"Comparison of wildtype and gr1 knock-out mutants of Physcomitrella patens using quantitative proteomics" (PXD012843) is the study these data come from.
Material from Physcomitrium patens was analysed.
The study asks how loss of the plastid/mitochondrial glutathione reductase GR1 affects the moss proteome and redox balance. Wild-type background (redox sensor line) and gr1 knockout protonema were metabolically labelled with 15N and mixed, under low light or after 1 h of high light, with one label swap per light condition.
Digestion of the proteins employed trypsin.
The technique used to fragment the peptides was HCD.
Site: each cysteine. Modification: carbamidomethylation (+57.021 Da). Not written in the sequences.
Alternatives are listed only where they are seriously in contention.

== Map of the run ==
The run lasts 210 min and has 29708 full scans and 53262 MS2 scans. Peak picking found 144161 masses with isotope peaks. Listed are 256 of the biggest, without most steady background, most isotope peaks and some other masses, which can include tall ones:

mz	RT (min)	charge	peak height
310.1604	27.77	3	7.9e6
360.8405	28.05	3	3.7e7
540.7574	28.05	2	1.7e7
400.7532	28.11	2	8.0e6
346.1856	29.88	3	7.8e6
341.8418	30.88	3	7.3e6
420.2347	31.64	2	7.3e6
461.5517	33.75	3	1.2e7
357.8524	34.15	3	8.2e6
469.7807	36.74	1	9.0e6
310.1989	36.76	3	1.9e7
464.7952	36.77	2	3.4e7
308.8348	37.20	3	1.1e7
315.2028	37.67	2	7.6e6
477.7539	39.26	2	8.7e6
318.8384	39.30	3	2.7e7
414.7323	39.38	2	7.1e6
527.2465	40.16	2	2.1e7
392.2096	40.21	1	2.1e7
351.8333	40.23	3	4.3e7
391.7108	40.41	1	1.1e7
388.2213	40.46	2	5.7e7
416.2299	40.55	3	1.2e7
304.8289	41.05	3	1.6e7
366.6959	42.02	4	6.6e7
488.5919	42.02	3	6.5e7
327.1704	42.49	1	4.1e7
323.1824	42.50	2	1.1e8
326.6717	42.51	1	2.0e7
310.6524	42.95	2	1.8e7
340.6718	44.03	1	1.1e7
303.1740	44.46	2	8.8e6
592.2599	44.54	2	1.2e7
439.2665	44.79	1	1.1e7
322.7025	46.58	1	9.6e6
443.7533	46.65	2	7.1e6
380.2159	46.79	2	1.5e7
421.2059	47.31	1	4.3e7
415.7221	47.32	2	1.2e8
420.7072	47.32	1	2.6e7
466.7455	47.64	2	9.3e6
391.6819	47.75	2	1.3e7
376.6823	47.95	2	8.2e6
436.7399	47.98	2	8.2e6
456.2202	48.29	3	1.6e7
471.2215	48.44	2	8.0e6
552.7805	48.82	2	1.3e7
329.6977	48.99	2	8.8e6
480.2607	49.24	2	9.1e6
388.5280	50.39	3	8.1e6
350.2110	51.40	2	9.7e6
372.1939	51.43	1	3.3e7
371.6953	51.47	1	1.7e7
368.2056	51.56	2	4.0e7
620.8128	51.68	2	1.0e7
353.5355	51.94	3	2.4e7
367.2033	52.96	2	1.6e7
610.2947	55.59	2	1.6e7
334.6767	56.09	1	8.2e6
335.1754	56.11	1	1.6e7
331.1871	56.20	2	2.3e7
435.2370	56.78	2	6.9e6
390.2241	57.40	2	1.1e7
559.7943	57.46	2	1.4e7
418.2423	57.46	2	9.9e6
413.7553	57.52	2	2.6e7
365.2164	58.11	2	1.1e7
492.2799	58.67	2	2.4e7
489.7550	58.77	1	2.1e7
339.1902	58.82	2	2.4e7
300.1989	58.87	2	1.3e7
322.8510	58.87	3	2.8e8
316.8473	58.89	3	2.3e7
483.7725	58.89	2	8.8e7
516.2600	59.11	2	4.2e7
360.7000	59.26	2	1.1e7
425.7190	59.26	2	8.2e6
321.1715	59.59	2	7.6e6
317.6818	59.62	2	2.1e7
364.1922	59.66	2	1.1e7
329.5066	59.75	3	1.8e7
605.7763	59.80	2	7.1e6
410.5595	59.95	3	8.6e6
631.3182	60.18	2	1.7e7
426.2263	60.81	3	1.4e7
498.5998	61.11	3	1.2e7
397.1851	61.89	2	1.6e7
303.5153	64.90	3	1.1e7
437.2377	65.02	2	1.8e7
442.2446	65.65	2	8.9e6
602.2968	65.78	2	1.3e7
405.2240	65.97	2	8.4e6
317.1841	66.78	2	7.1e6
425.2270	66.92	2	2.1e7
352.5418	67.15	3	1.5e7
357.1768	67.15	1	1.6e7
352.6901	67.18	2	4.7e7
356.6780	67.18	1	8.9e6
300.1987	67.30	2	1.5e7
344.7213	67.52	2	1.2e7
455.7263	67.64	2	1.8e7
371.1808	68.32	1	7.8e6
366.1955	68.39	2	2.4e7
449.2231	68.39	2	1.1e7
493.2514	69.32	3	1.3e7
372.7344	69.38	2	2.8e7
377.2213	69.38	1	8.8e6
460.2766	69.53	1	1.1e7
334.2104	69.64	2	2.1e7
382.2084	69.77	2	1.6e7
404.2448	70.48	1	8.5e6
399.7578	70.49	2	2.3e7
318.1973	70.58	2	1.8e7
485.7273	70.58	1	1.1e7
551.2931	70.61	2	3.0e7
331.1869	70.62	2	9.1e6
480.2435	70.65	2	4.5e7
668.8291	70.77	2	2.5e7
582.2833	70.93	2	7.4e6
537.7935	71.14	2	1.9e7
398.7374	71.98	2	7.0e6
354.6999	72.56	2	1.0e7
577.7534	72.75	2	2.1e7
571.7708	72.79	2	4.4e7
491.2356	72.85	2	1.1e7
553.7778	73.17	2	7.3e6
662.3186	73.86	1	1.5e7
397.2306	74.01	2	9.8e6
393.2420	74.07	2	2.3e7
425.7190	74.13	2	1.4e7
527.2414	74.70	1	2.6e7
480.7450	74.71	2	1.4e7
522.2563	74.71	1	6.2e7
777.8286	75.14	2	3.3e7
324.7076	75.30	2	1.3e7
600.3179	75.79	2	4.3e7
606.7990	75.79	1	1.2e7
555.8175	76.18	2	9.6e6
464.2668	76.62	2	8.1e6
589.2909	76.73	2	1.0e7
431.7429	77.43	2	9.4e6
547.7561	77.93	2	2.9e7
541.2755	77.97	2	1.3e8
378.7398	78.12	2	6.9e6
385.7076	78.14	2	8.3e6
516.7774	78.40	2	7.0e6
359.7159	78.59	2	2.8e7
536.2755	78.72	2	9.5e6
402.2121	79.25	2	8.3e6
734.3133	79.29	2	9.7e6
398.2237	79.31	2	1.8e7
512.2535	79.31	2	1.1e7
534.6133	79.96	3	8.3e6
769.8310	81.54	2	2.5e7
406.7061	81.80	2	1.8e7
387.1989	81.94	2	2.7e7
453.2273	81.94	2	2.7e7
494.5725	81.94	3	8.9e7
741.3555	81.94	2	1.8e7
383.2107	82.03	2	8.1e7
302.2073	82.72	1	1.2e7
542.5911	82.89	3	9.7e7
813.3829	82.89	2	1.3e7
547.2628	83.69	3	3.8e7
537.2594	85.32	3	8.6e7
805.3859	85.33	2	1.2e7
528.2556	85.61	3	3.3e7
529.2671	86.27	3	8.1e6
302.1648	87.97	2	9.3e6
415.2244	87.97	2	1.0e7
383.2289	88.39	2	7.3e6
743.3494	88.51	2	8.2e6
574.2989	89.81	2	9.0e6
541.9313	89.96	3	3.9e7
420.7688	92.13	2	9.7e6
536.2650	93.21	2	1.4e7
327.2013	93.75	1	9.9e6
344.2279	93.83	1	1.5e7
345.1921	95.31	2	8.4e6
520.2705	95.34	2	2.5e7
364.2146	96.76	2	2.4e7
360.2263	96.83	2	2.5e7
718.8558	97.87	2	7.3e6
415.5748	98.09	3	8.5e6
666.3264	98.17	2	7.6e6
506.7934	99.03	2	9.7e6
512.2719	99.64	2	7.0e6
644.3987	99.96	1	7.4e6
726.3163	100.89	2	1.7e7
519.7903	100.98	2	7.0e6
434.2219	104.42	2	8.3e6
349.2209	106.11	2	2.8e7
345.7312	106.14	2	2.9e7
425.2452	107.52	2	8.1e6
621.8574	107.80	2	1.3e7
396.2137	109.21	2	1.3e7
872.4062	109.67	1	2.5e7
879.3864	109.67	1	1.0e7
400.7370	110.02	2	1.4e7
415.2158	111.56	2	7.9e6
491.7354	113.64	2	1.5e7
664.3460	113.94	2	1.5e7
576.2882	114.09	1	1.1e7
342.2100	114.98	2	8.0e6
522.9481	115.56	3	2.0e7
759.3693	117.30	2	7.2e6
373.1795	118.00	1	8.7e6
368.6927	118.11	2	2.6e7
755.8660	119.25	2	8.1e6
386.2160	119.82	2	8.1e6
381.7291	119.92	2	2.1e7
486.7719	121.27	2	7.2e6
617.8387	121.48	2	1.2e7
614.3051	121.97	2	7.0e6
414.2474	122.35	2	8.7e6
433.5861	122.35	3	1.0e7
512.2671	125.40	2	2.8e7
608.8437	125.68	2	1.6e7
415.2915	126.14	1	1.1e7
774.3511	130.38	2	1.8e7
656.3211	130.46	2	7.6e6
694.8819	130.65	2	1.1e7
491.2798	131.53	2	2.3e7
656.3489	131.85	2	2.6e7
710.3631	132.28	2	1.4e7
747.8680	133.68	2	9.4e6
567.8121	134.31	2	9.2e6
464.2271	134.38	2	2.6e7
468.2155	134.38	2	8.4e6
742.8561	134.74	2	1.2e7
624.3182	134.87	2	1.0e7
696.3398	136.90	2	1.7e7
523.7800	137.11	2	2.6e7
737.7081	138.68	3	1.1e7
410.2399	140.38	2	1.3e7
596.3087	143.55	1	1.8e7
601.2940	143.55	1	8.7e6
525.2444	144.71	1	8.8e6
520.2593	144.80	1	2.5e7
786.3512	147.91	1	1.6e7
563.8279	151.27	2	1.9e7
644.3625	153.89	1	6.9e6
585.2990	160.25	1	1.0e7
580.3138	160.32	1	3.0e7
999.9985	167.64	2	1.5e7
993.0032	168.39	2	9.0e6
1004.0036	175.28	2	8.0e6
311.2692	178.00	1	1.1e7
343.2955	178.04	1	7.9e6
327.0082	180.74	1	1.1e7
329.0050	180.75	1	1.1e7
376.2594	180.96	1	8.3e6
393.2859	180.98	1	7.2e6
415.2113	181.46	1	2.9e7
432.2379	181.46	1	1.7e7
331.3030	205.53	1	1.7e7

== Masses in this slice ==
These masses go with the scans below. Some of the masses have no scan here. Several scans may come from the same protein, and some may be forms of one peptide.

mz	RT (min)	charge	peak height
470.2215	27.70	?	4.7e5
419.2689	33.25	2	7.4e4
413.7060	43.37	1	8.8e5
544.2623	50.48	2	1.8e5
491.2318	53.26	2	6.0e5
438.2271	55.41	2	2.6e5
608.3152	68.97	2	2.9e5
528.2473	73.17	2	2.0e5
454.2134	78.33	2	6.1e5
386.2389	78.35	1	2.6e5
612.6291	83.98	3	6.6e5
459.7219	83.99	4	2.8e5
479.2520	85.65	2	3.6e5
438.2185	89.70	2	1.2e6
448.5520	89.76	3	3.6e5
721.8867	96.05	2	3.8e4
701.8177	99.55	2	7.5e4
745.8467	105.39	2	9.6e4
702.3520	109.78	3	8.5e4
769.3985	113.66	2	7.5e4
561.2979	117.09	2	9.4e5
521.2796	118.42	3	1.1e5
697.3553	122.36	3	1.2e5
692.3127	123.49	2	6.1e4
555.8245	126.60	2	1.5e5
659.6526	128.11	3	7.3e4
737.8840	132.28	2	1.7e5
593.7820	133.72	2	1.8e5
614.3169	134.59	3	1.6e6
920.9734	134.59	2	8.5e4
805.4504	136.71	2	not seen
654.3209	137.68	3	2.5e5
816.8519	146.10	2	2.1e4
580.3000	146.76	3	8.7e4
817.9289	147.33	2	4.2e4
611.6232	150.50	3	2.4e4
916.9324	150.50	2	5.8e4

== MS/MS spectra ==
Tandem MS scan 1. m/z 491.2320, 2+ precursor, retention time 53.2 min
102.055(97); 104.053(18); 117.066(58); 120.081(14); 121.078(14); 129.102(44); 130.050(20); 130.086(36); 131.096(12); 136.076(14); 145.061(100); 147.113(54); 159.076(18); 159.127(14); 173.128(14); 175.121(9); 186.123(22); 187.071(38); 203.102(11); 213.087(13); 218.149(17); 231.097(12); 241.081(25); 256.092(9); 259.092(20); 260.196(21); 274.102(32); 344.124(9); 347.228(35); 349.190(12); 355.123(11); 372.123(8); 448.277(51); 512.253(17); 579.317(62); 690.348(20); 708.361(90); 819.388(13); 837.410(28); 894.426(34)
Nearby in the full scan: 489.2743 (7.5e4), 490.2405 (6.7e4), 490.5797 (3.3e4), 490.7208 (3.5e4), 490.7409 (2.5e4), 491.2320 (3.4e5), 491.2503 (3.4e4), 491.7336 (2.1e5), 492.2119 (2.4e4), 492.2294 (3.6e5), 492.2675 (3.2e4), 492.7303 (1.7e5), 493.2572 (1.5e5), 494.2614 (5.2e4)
Top hit: SGEEMTSLK (0.99)
Fragment matches:
102.055 immonium E
104.053 immonium M
117.066 a2
129.102 y1-H2O
130.086 y1-NH3
145.061 b2
147.113 y1
159.076 GE-CO internal
187.071 GE internal
231.097 EE-CO internal
241.081 EE-H2O internal
256.092 b3-H2O
259.092 EE internal
260.196 y2
274.102 b3
347.228 y3
448.277 y4
579.317 y5
690.348 y6-H2O
708.361 y6
819.388 y7-H2O
837.410 y7
894.426 y8

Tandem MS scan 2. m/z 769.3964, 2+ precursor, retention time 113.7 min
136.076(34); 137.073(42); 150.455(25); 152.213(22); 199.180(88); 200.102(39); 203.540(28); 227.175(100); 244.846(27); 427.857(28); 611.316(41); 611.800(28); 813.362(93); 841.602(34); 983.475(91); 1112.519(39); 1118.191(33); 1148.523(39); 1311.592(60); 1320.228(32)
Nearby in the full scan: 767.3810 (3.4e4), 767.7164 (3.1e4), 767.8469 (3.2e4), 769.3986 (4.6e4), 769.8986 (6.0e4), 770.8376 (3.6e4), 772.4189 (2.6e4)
Top hit: LLAQEGLSDTAYTR (0.90)
Fragment matches:
136.076 immonium Y
199.180 a2
200.102 AQ internal
227.175 b2
611.316 y5
611.800 y11-H2O^2+
813.362 y7
983.475 y9
1112.519 y10
1311.592 y12

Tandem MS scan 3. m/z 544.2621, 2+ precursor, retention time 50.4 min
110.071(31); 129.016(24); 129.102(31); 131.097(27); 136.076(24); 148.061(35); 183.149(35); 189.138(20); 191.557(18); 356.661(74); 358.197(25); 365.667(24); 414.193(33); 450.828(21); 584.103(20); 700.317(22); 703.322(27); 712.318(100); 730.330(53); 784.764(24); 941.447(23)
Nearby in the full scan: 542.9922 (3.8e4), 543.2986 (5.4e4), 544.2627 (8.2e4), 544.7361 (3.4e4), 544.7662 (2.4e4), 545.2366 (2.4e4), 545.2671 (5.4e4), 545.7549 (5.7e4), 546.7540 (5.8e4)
Top hit: RHEGYSPLE (0.60)
Fragment matches:
110.071 immonium H
136.076 immonium Y
148.061 y1
356.661 b6-H2O^2+
358.197 y3
365.667 b6^2+
414.193 b7^2+
712.318 b6-H2O
730.330 b6

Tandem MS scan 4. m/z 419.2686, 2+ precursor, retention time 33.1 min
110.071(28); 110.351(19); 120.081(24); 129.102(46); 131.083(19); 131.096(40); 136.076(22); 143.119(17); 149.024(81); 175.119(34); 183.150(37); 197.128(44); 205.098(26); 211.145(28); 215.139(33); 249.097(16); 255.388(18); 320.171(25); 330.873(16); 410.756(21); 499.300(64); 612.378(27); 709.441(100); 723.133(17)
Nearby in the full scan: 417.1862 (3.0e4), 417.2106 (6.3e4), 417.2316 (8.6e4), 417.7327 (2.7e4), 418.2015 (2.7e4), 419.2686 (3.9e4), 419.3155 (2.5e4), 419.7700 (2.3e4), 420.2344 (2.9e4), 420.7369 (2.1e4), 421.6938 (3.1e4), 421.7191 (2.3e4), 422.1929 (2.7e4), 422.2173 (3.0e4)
Top hit: KPLPQVR (0.90)
Fragment matches:
175.119 y1
410.756 prec-NH3^2+
499.300 y4
612.378 y5
709.441 y6

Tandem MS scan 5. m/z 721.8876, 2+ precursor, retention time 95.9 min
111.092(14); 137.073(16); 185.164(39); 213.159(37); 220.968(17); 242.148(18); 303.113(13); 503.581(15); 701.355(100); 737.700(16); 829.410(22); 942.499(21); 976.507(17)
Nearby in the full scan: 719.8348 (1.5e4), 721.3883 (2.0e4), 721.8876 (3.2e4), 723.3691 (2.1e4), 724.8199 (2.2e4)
Top hit: LVASELQPSGGVER at M+1 (0.90)
Fragment matches:
185.164 a2
213.159 b2
242.148 LQ internal
701.355 y7
829.410 y8
942.499 y9

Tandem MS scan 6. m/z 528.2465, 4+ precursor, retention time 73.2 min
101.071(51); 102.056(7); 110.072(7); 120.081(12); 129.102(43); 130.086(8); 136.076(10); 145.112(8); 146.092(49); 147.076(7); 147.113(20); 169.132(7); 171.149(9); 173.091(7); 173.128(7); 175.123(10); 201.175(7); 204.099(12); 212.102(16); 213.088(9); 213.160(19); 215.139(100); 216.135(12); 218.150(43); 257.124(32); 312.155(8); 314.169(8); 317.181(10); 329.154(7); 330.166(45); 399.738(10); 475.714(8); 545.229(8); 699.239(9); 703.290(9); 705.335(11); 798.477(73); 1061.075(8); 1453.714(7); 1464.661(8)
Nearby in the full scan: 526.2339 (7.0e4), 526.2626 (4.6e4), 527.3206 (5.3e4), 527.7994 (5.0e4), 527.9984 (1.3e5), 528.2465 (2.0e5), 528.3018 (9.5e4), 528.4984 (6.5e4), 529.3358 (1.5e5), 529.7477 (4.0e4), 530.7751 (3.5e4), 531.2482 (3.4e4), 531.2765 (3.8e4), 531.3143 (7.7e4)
Top hit: LSKEDQDTLENMDKEDAK at M+1 (0.55)
Fragment matches:
101.071 immonium Q
102.056 immonium E
129.102 y1-H2O
130.086 y1-NH3
147.113 y1
173.128 a2
218.150 y2
475.714 y8^2+
705.335 y6

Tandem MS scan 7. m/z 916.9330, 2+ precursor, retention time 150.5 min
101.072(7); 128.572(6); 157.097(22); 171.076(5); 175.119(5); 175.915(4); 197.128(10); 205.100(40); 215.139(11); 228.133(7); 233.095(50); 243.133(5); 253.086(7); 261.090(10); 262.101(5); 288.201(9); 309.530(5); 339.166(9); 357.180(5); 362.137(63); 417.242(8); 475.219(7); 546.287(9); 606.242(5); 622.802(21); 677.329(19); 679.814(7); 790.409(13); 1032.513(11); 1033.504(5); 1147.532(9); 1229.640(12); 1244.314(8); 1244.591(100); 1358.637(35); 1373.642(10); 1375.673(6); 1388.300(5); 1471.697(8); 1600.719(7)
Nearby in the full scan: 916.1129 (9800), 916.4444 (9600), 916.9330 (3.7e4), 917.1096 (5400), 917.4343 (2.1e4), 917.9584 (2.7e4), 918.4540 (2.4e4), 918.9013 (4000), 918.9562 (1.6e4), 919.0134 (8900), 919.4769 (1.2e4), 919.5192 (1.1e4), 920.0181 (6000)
Top hit: TMEINPDNQIMEELR (0.99)
Fragment matches:
101.072 immonium Q
175.119 y1
205.100 a2
215.139 EI-CO internal
228.133 IN internal
233.095 b2
243.133 EI internal
261.090 ME internal
288.201 y2
362.137 b3
417.242 y3
475.219 b4
546.287 y4
622.802 y10^2+
677.329 y5
679.814 y11^2+
790.409 y6
1032.513 y8
1147.532 y9
1244.591 y10
1358.637 y11
1471.697 y12

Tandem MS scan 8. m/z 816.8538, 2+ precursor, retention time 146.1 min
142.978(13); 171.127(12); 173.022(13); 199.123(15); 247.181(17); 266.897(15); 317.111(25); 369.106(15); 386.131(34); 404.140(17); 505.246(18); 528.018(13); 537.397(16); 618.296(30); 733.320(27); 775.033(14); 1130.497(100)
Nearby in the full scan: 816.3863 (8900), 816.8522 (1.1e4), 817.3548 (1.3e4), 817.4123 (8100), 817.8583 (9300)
Top hit: SNDSVSFYDWAEGR (0.90)
Fragment matches:
317.111 b3
386.131 b4-H2O
404.140 b4
618.296 y5
733.320 y6
1130.497 y9

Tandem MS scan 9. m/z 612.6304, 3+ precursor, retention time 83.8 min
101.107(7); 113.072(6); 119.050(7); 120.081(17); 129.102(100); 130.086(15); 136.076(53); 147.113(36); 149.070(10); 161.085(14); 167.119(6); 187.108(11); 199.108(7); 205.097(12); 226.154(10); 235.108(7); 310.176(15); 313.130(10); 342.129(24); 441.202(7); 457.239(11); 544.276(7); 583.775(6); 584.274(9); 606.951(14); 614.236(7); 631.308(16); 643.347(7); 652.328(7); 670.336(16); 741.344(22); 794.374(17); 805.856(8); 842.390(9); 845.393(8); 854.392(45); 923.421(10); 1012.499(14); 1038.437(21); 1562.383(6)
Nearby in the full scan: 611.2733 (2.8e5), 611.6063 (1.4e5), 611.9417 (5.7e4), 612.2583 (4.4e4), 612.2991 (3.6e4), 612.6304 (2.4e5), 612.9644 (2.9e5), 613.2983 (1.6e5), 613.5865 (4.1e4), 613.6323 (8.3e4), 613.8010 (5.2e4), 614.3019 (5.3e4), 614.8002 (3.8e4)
Top hit: KPEDVTKDEYSSFYK (0.99)
Fragment matches:
101.107 a1
120.081 immonium F
129.102 y1-H2O
130.086 y1-NH3
136.076 immonium Y
147.113 y1
226.154 b2
235.108 SF internal
310.176 y2
342.129 PED internal
457.239 y3
544.276 y4
583.775 y9^2+
584.274 y9^2+ M+1
606.951 prec-NH3^3+
631.308 y5
652.328 b6-H2O
670.336 b6
741.344 y12^2+
794.374 y6
805.856 y13^2+
845.393 b14^2+
854.392 y14^2+
923.421 y7
1038.437 y8

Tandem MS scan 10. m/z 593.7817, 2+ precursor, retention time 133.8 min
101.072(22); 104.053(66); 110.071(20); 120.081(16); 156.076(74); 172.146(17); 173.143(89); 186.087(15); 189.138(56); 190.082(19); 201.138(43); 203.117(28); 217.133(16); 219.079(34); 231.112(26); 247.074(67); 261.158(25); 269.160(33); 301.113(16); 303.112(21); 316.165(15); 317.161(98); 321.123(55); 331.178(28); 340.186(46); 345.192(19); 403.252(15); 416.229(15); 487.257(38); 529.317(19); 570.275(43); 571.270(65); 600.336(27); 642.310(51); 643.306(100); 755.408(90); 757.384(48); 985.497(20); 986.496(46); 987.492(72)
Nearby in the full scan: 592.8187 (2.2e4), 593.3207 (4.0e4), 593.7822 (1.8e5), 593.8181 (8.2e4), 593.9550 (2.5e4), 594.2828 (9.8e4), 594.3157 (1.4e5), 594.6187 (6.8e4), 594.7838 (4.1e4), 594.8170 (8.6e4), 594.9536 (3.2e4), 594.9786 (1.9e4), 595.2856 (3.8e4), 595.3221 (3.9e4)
Top hit: MDGQPELFIH (0.99)
Fragment matches:
101.072 immonium Q
104.053 immonium M
110.071 immonium H
120.081 immonium F
156.076 y1
219.079 a2
247.074 b2
269.160 y2
301.113 DGQ internal
340.186 PEL internal
416.229 y3
487.257 PELF internal
529.317 y4
600.336 PELFI internal
755.408 y6

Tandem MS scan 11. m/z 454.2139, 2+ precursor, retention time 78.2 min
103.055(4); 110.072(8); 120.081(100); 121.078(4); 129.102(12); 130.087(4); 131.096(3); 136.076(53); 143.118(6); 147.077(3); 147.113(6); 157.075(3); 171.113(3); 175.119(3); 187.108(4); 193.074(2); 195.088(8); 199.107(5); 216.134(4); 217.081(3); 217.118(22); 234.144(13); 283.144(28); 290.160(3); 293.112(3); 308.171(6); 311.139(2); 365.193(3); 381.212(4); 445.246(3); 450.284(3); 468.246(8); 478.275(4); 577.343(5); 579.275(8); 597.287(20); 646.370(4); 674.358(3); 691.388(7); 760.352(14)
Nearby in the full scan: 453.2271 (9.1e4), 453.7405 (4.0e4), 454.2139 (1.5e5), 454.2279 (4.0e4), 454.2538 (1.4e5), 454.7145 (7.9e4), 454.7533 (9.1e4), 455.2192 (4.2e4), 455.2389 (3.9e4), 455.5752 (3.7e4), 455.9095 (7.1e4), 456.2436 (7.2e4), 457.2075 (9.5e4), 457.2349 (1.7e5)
Top hit: FYESFSK (0.99)
Fragment matches:
120.081 immonium F
129.102 y1-H2O
130.087 y1-NH3
136.076 immonium Y
147.113 y1
216.134 y2-H2O
217.081 ES internal
217.118 y2-NH3
234.144 y2
283.144 a2
293.112 YE internal
311.139 b2
381.212 y3
468.246 y4
579.275 y5-H2O
597.287 y5
760.352 y6

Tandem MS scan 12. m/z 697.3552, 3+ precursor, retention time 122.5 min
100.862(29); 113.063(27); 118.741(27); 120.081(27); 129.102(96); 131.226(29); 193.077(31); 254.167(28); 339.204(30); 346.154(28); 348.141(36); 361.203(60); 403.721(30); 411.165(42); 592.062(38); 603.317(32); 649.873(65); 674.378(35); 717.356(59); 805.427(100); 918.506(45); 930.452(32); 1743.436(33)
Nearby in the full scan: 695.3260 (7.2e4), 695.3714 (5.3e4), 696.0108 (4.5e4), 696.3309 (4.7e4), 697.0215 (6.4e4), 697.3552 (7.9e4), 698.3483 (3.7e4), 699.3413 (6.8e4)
Top hit: KTMEINPDNQIMEELRK at M+1 (0.90)
Fragment matches:
129.102 y1-H2O
603.317 b5
674.378 y5
717.356 b6
805.427 y6
918.506 y7
930.452 y15^2+

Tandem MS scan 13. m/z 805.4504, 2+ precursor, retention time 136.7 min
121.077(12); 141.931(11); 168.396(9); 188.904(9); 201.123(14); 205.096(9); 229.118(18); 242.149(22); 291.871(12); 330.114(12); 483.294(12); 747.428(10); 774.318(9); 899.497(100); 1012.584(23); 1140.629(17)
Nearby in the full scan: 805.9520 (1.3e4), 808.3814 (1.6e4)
Top hit: EVLQQLPQDTVALR (0.90)
Fragment matches:
201.123 a2
229.118 b2
242.149 LQ internal
483.294 LQQL internal
899.497 y8
1012.584 y9
1140.629 y10

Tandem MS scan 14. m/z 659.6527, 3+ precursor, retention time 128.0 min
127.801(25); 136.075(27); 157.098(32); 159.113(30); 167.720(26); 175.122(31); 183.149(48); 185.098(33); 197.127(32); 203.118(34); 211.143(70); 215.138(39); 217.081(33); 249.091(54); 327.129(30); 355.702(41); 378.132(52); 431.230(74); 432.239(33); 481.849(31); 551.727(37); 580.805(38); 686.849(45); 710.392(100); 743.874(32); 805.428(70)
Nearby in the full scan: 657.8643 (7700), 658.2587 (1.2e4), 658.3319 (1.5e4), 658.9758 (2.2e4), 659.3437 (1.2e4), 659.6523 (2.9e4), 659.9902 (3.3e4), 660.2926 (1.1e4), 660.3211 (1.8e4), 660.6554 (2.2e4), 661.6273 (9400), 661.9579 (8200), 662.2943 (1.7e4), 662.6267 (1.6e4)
Top hit: TM(+15.99)EINPDNQIMEELRK (0.90)
Fragment matches:
249.091 b2
327.129 NPD internal
378.132 b3
580.805 y9^2+
686.849 y11^2+
743.874 y12^2+
805.428 y6

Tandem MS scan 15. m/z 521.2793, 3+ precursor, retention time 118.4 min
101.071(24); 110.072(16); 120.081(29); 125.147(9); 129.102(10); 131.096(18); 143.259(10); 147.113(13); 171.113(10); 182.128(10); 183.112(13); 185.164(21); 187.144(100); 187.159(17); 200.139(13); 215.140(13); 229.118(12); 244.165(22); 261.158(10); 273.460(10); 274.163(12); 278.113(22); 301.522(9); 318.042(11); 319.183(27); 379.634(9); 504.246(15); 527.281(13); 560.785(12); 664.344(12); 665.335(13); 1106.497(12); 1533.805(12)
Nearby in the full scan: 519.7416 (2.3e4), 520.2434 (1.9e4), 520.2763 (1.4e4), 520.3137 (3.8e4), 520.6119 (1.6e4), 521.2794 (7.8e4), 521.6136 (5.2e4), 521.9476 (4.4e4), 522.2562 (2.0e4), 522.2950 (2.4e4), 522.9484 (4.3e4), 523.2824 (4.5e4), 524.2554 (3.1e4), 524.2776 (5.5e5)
Top hit: TLQVIDLDHPDAPK (0.99)
Fragment matches:
101.071 immonium Q
110.072 immonium H
129.102 y1-H2O
147.113 y1
187.144 a2
215.140 b2
229.118 ID internal
244.165 y2
504.246 y9^2+
527.281 y5
560.785 y10^2+
664.344 y6
665.335 y12-H2O^2+

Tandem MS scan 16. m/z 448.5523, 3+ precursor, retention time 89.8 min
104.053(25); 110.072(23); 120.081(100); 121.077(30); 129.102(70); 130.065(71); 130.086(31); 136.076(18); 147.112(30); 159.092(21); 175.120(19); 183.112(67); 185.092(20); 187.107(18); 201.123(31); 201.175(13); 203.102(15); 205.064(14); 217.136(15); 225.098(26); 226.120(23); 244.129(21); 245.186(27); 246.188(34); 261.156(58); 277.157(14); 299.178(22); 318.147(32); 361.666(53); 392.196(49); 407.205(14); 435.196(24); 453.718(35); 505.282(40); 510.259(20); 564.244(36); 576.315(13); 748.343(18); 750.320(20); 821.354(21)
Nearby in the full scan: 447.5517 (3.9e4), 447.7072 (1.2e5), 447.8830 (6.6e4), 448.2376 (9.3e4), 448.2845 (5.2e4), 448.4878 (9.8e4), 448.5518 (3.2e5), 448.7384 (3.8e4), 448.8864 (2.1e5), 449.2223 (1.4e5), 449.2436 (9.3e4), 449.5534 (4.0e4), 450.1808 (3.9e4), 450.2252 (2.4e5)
Top hit: EVSHEWALMNK (0.99)
Fragment matches:
104.053 immonium M
110.072 immonium H
129.102 y1-H2O
130.086 y1-NH3
147.112 y1
159.092 immonium W
201.123 a2
244.129 y2-NH3
261.156 y2
392.196 y3
435.196 b4-H2O
505.282 y4
564.244 b5-H2O
576.315 y5
750.320 b6-H2O
821.354 b7-H2O

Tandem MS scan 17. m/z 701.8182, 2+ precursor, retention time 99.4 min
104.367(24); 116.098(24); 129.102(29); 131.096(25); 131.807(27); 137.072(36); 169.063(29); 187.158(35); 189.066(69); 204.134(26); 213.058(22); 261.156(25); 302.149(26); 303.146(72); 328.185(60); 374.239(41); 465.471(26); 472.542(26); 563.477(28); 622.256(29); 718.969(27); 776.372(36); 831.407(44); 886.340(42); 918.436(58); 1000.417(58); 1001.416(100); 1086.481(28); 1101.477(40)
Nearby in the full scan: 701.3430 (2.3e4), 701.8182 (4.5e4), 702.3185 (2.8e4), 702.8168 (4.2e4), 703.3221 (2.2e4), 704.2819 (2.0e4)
Top hit: unassigned

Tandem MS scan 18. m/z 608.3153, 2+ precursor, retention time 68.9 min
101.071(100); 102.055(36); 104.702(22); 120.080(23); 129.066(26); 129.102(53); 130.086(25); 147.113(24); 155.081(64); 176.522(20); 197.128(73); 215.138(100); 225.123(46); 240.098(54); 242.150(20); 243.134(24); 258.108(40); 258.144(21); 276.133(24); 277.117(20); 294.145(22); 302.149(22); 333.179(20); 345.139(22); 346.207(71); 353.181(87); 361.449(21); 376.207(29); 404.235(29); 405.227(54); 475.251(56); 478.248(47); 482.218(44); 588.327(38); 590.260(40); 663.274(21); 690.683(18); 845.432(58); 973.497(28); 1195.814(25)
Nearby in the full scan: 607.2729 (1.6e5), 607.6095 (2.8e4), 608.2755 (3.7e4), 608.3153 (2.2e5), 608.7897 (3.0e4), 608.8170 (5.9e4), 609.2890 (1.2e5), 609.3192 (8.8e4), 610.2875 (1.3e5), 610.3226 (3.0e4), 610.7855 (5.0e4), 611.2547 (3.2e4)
Top hit: ELQEQLEAQK (0.99)
Fragment matches:
101.071 immonium Q
102.055 a1
129.102 y1-H2O
130.086 y1-NH3
147.113 y1
215.138 a2
225.123 b2-H2O
240.098 QE-H2O internal
242.150 LQ internal
243.134 b2
258.108 QE internal
258.144 y2-NH3
346.207 y3
353.181 b3-H2O
475.251 y4
478.248 y8-H2O^2+
482.218 b4-H2O
588.327 y5
845.432 y7
973.497 y8

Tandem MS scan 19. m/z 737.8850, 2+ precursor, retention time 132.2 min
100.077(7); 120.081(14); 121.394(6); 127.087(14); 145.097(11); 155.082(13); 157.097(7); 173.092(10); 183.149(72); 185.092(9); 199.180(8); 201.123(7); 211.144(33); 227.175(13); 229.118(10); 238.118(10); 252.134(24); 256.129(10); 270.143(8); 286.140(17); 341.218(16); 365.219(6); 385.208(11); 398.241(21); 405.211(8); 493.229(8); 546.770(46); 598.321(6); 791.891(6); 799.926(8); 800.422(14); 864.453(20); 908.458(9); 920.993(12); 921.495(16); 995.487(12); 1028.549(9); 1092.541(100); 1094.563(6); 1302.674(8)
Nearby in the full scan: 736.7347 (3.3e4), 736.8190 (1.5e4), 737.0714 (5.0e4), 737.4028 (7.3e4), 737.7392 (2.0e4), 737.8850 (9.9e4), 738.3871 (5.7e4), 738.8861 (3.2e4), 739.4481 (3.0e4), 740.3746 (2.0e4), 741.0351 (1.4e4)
Top hit: ATPLPSFYAEGPPK (0.99)
Fragment matches:
120.081 immonium F
145.097 a2
155.082 b2-H2O
157.097 PS-CO internal
173.092 b2
183.149 PL-CO internal
185.092 PS internal
211.144 PL internal
252.134 b3-H2O
270.143 b3
341.218 y3
365.219 b4-H2O
398.241 y4
546.770 y10^2+
598.321 y6
908.458 y8
995.487 y9
1092.541 y10
1302.674 y12

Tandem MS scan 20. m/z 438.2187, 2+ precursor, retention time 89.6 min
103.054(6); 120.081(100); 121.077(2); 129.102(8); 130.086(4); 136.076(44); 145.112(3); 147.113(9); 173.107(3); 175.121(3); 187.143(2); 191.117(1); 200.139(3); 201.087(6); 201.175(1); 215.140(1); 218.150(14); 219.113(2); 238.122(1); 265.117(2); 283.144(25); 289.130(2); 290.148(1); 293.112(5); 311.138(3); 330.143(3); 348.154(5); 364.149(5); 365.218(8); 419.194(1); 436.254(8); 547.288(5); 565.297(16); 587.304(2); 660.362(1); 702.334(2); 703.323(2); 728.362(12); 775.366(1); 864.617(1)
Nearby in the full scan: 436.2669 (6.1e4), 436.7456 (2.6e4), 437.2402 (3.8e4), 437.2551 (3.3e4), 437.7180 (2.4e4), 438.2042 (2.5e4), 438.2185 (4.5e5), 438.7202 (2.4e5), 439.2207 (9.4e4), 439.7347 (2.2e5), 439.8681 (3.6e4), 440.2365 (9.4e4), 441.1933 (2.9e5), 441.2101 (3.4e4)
Top hit: FYEAFAK (0.99)
Fragment matches:
120.081 immonium F
129.102 y1-H2O
130.086 y1-NH3
136.076 immonium Y
147.113 y1
191.117 AF-CO internal
200.139 y2-H2O
201.087 EA internal
218.150 y2
219.113 AF internal
265.117 YE-CO internal
283.144 a2
290.148 AFA internal
293.112 YE internal
311.138 b2
330.143 EAF-H2O internal
348.154 EAF internal
364.149 YEA internal
365.218 y3
419.194 EAFA internal
436.254 y4
547.288 y5-H2O
565.297 y5
728.362 y6

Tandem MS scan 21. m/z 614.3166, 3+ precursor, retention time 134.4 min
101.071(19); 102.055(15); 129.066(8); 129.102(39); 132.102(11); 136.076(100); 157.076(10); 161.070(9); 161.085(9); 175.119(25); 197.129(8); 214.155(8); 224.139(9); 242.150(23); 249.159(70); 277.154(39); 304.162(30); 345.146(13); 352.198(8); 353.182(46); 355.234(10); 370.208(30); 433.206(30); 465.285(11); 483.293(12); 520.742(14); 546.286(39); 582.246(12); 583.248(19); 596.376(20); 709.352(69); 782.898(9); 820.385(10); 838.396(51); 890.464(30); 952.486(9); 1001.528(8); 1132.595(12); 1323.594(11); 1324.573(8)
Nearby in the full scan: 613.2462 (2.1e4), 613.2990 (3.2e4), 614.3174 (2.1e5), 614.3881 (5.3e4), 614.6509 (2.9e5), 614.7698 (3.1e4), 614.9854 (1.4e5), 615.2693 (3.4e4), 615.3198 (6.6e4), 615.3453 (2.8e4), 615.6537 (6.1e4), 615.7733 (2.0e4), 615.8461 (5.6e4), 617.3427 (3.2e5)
Top hit: LYLKEDQLEYLEER (0.99)
Fragment matches:
101.071 immonium Q
102.055 immonium E
136.076 immonium Y
175.119 y1
214.155 QL-CO internal
242.150 QL internal
249.159 a2
277.154 b2
304.162 y2
433.206 y3
546.286 y4
709.352 y5
782.898 y12^2+
820.385 y6-H2O
838.396 y6
890.464 b7
1132.595 b9

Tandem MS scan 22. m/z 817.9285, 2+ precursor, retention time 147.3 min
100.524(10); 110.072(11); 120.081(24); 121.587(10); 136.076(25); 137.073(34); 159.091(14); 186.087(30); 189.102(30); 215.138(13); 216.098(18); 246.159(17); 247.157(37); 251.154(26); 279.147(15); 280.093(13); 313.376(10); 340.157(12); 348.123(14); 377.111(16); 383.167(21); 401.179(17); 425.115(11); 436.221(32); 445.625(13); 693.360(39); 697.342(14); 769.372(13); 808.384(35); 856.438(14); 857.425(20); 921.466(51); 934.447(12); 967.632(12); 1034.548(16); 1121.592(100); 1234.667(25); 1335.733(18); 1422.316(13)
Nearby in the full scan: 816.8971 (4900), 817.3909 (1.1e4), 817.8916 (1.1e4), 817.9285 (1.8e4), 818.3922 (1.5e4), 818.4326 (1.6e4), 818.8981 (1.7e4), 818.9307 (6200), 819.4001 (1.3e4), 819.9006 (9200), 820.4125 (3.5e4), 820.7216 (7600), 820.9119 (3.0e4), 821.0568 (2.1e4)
Top hit: ANNTLSIIDSGIGMTK (0.99)
Fragment matches:
186.087 b2
215.138 TL internal
216.098 NT internal
383.167 b4-H2O
401.179 b4
436.221 y4
693.360 y7
697.342 b7-NH3
808.384 y8
921.466 y9
1034.548 y10
1121.592 y11
1234.667 y12
1335.733 y13

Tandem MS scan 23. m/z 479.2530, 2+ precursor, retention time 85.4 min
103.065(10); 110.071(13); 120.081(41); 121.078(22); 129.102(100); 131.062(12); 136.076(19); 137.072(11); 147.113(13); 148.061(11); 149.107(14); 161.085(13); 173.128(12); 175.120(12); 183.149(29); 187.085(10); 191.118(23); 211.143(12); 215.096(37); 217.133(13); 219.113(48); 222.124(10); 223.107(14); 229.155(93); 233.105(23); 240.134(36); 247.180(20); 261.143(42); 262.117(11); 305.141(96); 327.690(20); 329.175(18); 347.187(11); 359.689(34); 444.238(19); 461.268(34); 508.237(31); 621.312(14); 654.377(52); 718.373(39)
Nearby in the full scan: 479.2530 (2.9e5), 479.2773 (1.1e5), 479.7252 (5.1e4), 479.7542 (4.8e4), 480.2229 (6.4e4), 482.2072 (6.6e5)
Top hit: (-17.03)-QKPIWM(+15.99)R (0.99)
Fragment matches:
175.120 y1
222.124 b2-H2O
223.107 b2-NH3
240.134 b2
327.690 y5-CH4SO^2+
359.689 y5^2+
444.238 y3-CH4SO
508.237 y3
621.312 y4
654.377 y5-CH4SO
718.373 y5

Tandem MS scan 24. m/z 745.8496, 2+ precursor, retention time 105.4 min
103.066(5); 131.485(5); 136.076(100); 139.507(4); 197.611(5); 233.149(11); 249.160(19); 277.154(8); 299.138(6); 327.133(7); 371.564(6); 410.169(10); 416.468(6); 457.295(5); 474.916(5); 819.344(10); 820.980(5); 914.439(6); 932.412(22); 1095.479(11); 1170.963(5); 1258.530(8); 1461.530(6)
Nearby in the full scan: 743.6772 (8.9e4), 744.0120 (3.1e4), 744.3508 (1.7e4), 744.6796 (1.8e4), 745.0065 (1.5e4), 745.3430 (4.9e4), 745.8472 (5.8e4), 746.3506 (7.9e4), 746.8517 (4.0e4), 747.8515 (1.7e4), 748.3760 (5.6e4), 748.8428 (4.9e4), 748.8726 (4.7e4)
Top hit: M(+15.99)KEGQNDIYYIT (0.65)
Fragment matches:
136.076 immonium Y
233.149 y2
249.160 IY-CO internal
277.154 IY internal
299.138 YY-CO internal
327.133 YY internal
410.169 b7^2+
932.412 b8
1095.479 b9
1258.530 b10

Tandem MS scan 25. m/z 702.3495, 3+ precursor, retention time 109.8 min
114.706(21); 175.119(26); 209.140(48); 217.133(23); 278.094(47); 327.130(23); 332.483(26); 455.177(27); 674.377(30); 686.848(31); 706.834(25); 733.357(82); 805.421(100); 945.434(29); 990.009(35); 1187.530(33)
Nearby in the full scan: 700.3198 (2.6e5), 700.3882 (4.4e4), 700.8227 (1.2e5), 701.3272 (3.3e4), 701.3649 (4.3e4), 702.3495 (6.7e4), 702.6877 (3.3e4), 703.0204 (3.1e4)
Top hit: KTM(+15.99)EINPDNQIMEELRK (0.90)
Fragment matches:
327.130 NPD internal
674.377 y5
686.848 y11^2+
733.357 b6
805.421 y6
945.434 b8
1187.530 b10

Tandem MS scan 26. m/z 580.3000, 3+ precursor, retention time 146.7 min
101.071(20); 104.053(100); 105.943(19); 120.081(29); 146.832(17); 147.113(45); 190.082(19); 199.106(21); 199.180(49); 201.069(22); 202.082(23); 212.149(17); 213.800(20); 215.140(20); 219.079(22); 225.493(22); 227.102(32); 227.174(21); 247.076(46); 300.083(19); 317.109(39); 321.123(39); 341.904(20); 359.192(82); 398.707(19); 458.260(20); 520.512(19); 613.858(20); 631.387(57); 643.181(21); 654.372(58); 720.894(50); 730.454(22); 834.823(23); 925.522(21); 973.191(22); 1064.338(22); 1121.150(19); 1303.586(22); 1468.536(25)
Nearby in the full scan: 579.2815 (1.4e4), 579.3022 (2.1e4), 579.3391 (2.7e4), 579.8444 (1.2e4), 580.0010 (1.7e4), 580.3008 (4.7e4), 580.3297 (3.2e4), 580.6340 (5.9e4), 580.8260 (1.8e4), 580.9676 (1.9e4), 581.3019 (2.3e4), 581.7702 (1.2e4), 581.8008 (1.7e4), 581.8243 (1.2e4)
Top hit: MDGQPELFIHIVPDK (0.75)
Fragment matches:
101.071 immonium Q
104.053 immonium M
120.081 immonium F
147.113 y1
219.079 a2
247.076 b2
359.192 y3
458.260 y4
654.372 y11^2+

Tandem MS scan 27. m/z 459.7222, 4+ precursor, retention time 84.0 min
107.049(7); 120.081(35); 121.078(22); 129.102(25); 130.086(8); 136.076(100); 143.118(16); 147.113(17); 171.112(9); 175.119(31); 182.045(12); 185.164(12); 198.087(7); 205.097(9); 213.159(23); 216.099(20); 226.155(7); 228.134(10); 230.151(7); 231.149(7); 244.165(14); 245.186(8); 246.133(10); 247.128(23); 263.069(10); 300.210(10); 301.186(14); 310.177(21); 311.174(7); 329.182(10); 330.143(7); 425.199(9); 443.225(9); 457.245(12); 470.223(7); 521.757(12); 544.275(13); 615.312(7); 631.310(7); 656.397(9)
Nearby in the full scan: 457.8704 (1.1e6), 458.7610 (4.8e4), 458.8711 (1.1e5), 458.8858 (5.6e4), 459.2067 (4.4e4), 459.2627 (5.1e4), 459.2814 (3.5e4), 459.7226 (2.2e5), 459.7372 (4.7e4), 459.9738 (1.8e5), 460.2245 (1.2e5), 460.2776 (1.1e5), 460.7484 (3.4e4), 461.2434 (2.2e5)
Same neutral mass as scan 9, in a different charge state and at about the same time. Shared peaks include that scan's b2, y1, y2, y3, y4 and y5.
Top hit: KPEDVTKDEYSSFYK (0.99)
Fragment matches:
120.081 immonium F
129.102 y1-H2O
130.086 y1-NH3
136.076 immonium Y
147.113 y1
226.155 b2
310.177 y2
457.245 y3
470.223 b4
521.757 b9^2+
544.275 y4
631.310 y5

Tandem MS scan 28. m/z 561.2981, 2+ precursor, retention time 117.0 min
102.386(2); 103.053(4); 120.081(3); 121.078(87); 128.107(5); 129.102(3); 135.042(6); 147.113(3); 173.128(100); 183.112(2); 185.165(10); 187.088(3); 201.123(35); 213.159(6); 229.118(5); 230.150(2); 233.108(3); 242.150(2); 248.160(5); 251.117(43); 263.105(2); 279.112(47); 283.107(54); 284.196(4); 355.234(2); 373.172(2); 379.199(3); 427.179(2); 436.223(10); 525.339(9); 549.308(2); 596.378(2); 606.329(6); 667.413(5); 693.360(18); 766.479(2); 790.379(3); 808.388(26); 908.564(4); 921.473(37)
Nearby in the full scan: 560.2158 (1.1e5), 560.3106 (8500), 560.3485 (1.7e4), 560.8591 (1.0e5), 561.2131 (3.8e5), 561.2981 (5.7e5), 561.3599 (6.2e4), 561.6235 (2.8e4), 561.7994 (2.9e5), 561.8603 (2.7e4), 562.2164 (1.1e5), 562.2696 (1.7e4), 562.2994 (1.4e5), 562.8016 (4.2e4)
Compared with scan 22, the neutral mass is about 513.26 Da lighter. Shared peaks include that scan's y4, y7, y8 and y9.
Top hit: SIIDSGIGMTK (0.99)
Fragment matches:
129.102 y1-H2O
147.113 y1
173.128 a2
183.112 b2-H2O
201.123 b2
229.118 ID internal
230.150 y2-H2O
248.160 y2
373.172 IDSG internal
379.199 y3
436.223 y4
549.308 y5
606.329 y6
693.360 y7
790.379 y8-H2O
808.388 y8
921.473 y9

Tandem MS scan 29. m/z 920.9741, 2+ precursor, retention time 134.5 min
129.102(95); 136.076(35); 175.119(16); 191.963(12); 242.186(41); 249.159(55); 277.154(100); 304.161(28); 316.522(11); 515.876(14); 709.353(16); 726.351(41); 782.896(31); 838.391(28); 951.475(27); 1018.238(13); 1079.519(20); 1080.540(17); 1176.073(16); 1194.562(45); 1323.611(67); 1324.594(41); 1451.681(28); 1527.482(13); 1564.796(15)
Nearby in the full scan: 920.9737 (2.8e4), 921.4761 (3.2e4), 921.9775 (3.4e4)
Same neutral mass as scan 21, in a different charge state and at about the same time. Recurring here: that scan's b2, y1, y2, y5, y6 and y12^2+.
Top hit: LYLKEDQLEYLEER (0.99)
Fragment matches:
136.076 immonium Y
175.119 y1
242.186 LK internal
249.159 a2
277.154 b2
304.161 y2
709.353 y5
726.351 y11^2+
782.896 y12^2+
838.391 y6
951.475 y7
1079.519 y8
1194.562 y9
1323.611 y10
1451.681 y11
1564.796 y12

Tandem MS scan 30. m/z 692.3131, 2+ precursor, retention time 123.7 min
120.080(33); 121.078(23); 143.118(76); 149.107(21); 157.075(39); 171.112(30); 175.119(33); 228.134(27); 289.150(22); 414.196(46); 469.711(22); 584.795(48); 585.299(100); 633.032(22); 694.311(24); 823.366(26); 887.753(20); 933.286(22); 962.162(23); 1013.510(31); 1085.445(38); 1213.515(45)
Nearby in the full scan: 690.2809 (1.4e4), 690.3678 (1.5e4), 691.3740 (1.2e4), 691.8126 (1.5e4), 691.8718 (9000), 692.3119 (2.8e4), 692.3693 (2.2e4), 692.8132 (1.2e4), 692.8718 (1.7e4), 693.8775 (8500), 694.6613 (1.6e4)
Top hit: AVGADFEFADGER (0.99)
Fragment matches:
120.080 immonium F
143.118 a2
171.112 b2
175.119 y1
228.134 b3
414.196 b5
694.311 y6
823.366 y7
1085.445 y9
1213.515 y11

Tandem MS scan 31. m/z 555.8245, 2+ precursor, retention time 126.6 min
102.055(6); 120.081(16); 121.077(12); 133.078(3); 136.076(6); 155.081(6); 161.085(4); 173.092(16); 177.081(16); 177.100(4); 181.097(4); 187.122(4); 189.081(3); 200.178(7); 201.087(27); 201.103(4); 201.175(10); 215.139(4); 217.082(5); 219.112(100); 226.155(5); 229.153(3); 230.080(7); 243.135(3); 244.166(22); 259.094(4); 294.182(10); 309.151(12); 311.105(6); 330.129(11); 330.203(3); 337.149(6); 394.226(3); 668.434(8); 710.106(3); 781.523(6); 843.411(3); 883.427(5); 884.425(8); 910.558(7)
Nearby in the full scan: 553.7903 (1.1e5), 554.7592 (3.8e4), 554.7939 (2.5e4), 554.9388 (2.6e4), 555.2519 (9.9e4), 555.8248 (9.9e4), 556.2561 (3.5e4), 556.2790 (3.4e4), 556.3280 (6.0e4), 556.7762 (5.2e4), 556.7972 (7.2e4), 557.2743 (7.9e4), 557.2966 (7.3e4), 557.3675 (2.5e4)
Top hit: AEEILPTIPK (0.90)
Fragment matches:
102.055 immonium E
173.092 a2
201.087 b2
226.155 y2-H2O
244.166 y2
330.129 b3
668.434 y6
781.523 y7
910.558 y8

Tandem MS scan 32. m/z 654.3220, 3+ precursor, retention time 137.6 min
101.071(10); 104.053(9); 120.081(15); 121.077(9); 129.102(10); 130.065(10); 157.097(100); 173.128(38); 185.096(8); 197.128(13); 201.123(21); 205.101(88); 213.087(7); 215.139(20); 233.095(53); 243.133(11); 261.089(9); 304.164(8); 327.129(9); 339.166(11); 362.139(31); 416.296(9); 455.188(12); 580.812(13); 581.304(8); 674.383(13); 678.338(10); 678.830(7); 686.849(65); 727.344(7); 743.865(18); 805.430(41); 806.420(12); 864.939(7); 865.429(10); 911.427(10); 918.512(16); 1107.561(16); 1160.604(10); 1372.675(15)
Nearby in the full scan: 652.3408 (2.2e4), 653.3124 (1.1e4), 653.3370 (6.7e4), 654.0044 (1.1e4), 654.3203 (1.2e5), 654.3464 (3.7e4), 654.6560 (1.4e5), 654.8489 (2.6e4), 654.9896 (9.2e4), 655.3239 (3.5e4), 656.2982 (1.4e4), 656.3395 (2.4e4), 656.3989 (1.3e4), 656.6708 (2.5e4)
Relative to scan 14, this peptide measures about 15.99 Da lighter. The peaks in common include scan 14's y6, y9^2+, y11^2+ and y12^2+. Moved by the same mass: scan 14's b2 to 233.095, b3 to 362.139.
Top hit: TMEINPDNQIMEELRK (0.99)
Fragment matches:
101.071 immonium Q
104.053 immonium M
129.102 y1-H2O
205.101 a2
213.087 PD internal
215.139 EI-CO internal
233.095 b2
243.133 EI internal
261.089 ME internal
327.129 NPD internal
362.139 b3
416.296 y3
455.188 PDNQ internal
580.812 y9^2+
674.383 y5
678.338 y11-NH3^2+
686.849 y11^2+
743.865 y12^2+
805.430 y6
864.939 y14^2+
918.512 y7
1160.604 y9
1372.675 y11

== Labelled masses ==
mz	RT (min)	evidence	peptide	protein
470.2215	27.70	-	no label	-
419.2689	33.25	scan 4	KPLPQVR	TPX2 C-terminal domain-containing protein (A0A2K1IIJ8)
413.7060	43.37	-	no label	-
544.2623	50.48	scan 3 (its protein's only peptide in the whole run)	RHEGYSPLE (uncertain)	Cytochrome b561 domain-containing protein (A9TAL6), if the peptide is right (rests on one peptide)
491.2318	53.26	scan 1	SGEEMTSLK	Histidine kinase/HSP90-like ATPase domain-containing protein (A9TFM2)
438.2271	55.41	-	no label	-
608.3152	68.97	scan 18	ELQEQLEAQK	TPX2 C-terminal domain-containing protein (A0A2K1IIJ8)
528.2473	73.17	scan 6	LSKEDQDTLENMDKEDAK at M+1 (uncertain)	TPX2 C-terminal domain-containing protein (A0A2K1IIJ8), if the peptide is right
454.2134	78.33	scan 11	FYESFSK	a variant or close relative of Histidine kinase/HSP90-like ATPase domain-containing protein (A9TFM2)
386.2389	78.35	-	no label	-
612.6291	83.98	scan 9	KPEDVTKDEYSSFYK	a variant or close relative of Histidine kinase/HSP90-like ATPase domain-containing protein (A9TFM2)
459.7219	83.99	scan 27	KPEDVTKDEYSSFYK	a variant or close relative of Histidine kinase/HSP90-like ATPase domain-containing protein (A9TFM2)
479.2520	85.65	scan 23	(-17.03)-QKPIWM(+15.99)R	Histidine kinase/HSP90-like ATPase domain-containing protein (A9TFM2)
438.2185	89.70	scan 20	FYEAFAK	Histidine kinase/HSP90-like ATPase domain-containing protein (A9TFM2)
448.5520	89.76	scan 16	EVSHEWALMNK	Histidine kinase/HSP90-like ATPase domain-containing protein (A9TFM2)
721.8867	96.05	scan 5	LVASELQPSGGVER at M+1	HECT-type E3 ubiquitin transferase (A0A7I4F0P7)
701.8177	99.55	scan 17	no label	-
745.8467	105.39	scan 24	M(+15.99)KEGQNDIYYIT (uncertain)	a variant or close relative of Histidine kinase/HSP90-like ATPase domain-containing protein (A9TFM2), if the peptide is right
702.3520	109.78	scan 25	KTM(+15.99)EINPDNQIMEELRK	Histidine kinase/HSP90-like ATPase domain-containing protein (A9TFM2)
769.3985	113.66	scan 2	LLAQEGLSDTAYTR	HECT-type E3 ubiquitin transferase (A0A7I4F0P7)
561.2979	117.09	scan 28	SIIDSGIGMTK	Histidine kinase/HSP90-like ATPase domain-containing protein (A9TFM2)
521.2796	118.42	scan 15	TLQVIDLDHPDAPK	HECT-type E3 ubiquitin transferase (A0A7I4F0P7)
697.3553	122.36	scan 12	KTMEINPDNQIMEELRK at M+1	Histidine kinase/HSP90-like ATPase domain-containing protein (A9TFM2)
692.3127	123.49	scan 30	AVGADFEFADGER	Coatomer subunit beta' (A0A2K1JGV2)
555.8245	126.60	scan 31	AEEILPTIPK	a variant or close relative of Coatomer subunit beta' (A0A2K1JGV2)
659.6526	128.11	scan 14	TM(+15.99)EINPDNQIMEELRK	Histidine kinase/HSP90-like ATPase domain-containing protein (A9TFM2)
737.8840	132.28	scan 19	ATPLPSFYAEGPPK	TPX2 C-terminal domain-containing protein (A0A2K1IIJ8)
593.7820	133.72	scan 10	MDGQPELFIH	Histidine kinase/HSP90-like ATPase domain-containing protein (A9TFM2)
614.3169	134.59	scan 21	LYLKEDQLEYLEER	Histidine kinase/HSP90-like ATPase domain-containing protein (A9TFM2)
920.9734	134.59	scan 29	LYLKEDQLEYLEER	Histidine kinase/HSP90-like ATPase domain-containing protein (A9TFM2)
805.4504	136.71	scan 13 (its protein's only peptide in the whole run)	EVLQQLPQDTVALR	Translation initiation factor IF-2, chloroplastic (A0A2K1L9I7) (rests on one peptide)
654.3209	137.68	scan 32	TMEINPDNQIMEELRK	Histidine kinase/HSP90-like ATPase domain-containing protein (A9TFM2)
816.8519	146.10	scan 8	SNDSVSFYDWAEGR	Coatomer subunit beta' (A0A2K1JGV2)
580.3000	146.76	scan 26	MDGQPELFIHIVPDK (uncertain)	Histidine kinase/HSP90-like ATPase domain-containing protein (A9TFM2), if the peptide is right
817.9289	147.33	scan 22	ANNTLSIIDSGIGMTK	Histidine kinase/HSP90-like ATPase domain-containing protein (A9TFM2)
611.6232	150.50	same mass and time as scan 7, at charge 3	TMEINPDNQIMEELR	Histidine kinase/HSP90-like ATPase domain-containing protein (A9TFM2)
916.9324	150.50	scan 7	TMEINPDNQIMEELR	Histidine kinase/HSP90-like ATPase domain-containing protein (A9TFM2)

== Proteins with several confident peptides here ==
- Scans 1, 7, 9, 10, 11, 12, 14, 16, 20, 21, 22, 23, 25, 27, 28, 29 and 32: 13 peptides of Histidine kinase/HSP90-like ATPase domain-containing protein (LOC112286538, A9TFM2) or of its close relatives. Scans 24 and 26 may belong here too.
- Scans 2, 5 and 15: 3 peptides of HECT-type E3 ubiquitin transferase (LOC112288903, A0A7I4F0P7). These scans cover residues 2059-2072, 2666-2679 and 3251-3264 of its 3917 residues.
- Scans 4, 18 and 19: 3 peptides of TPX2 C-terminal domain-containing protein (LOC112275491, A0A2K1IIJ8). These scans cover residues 30-39, 119-125 and 235-248 of its 345 residues. Scan 6 may belong here too.
- Scans 8, 30 and 31: 3 peptides of Coatomer subunit beta' (LOC112291823, A0A2K1JGV2) or of its close relatives.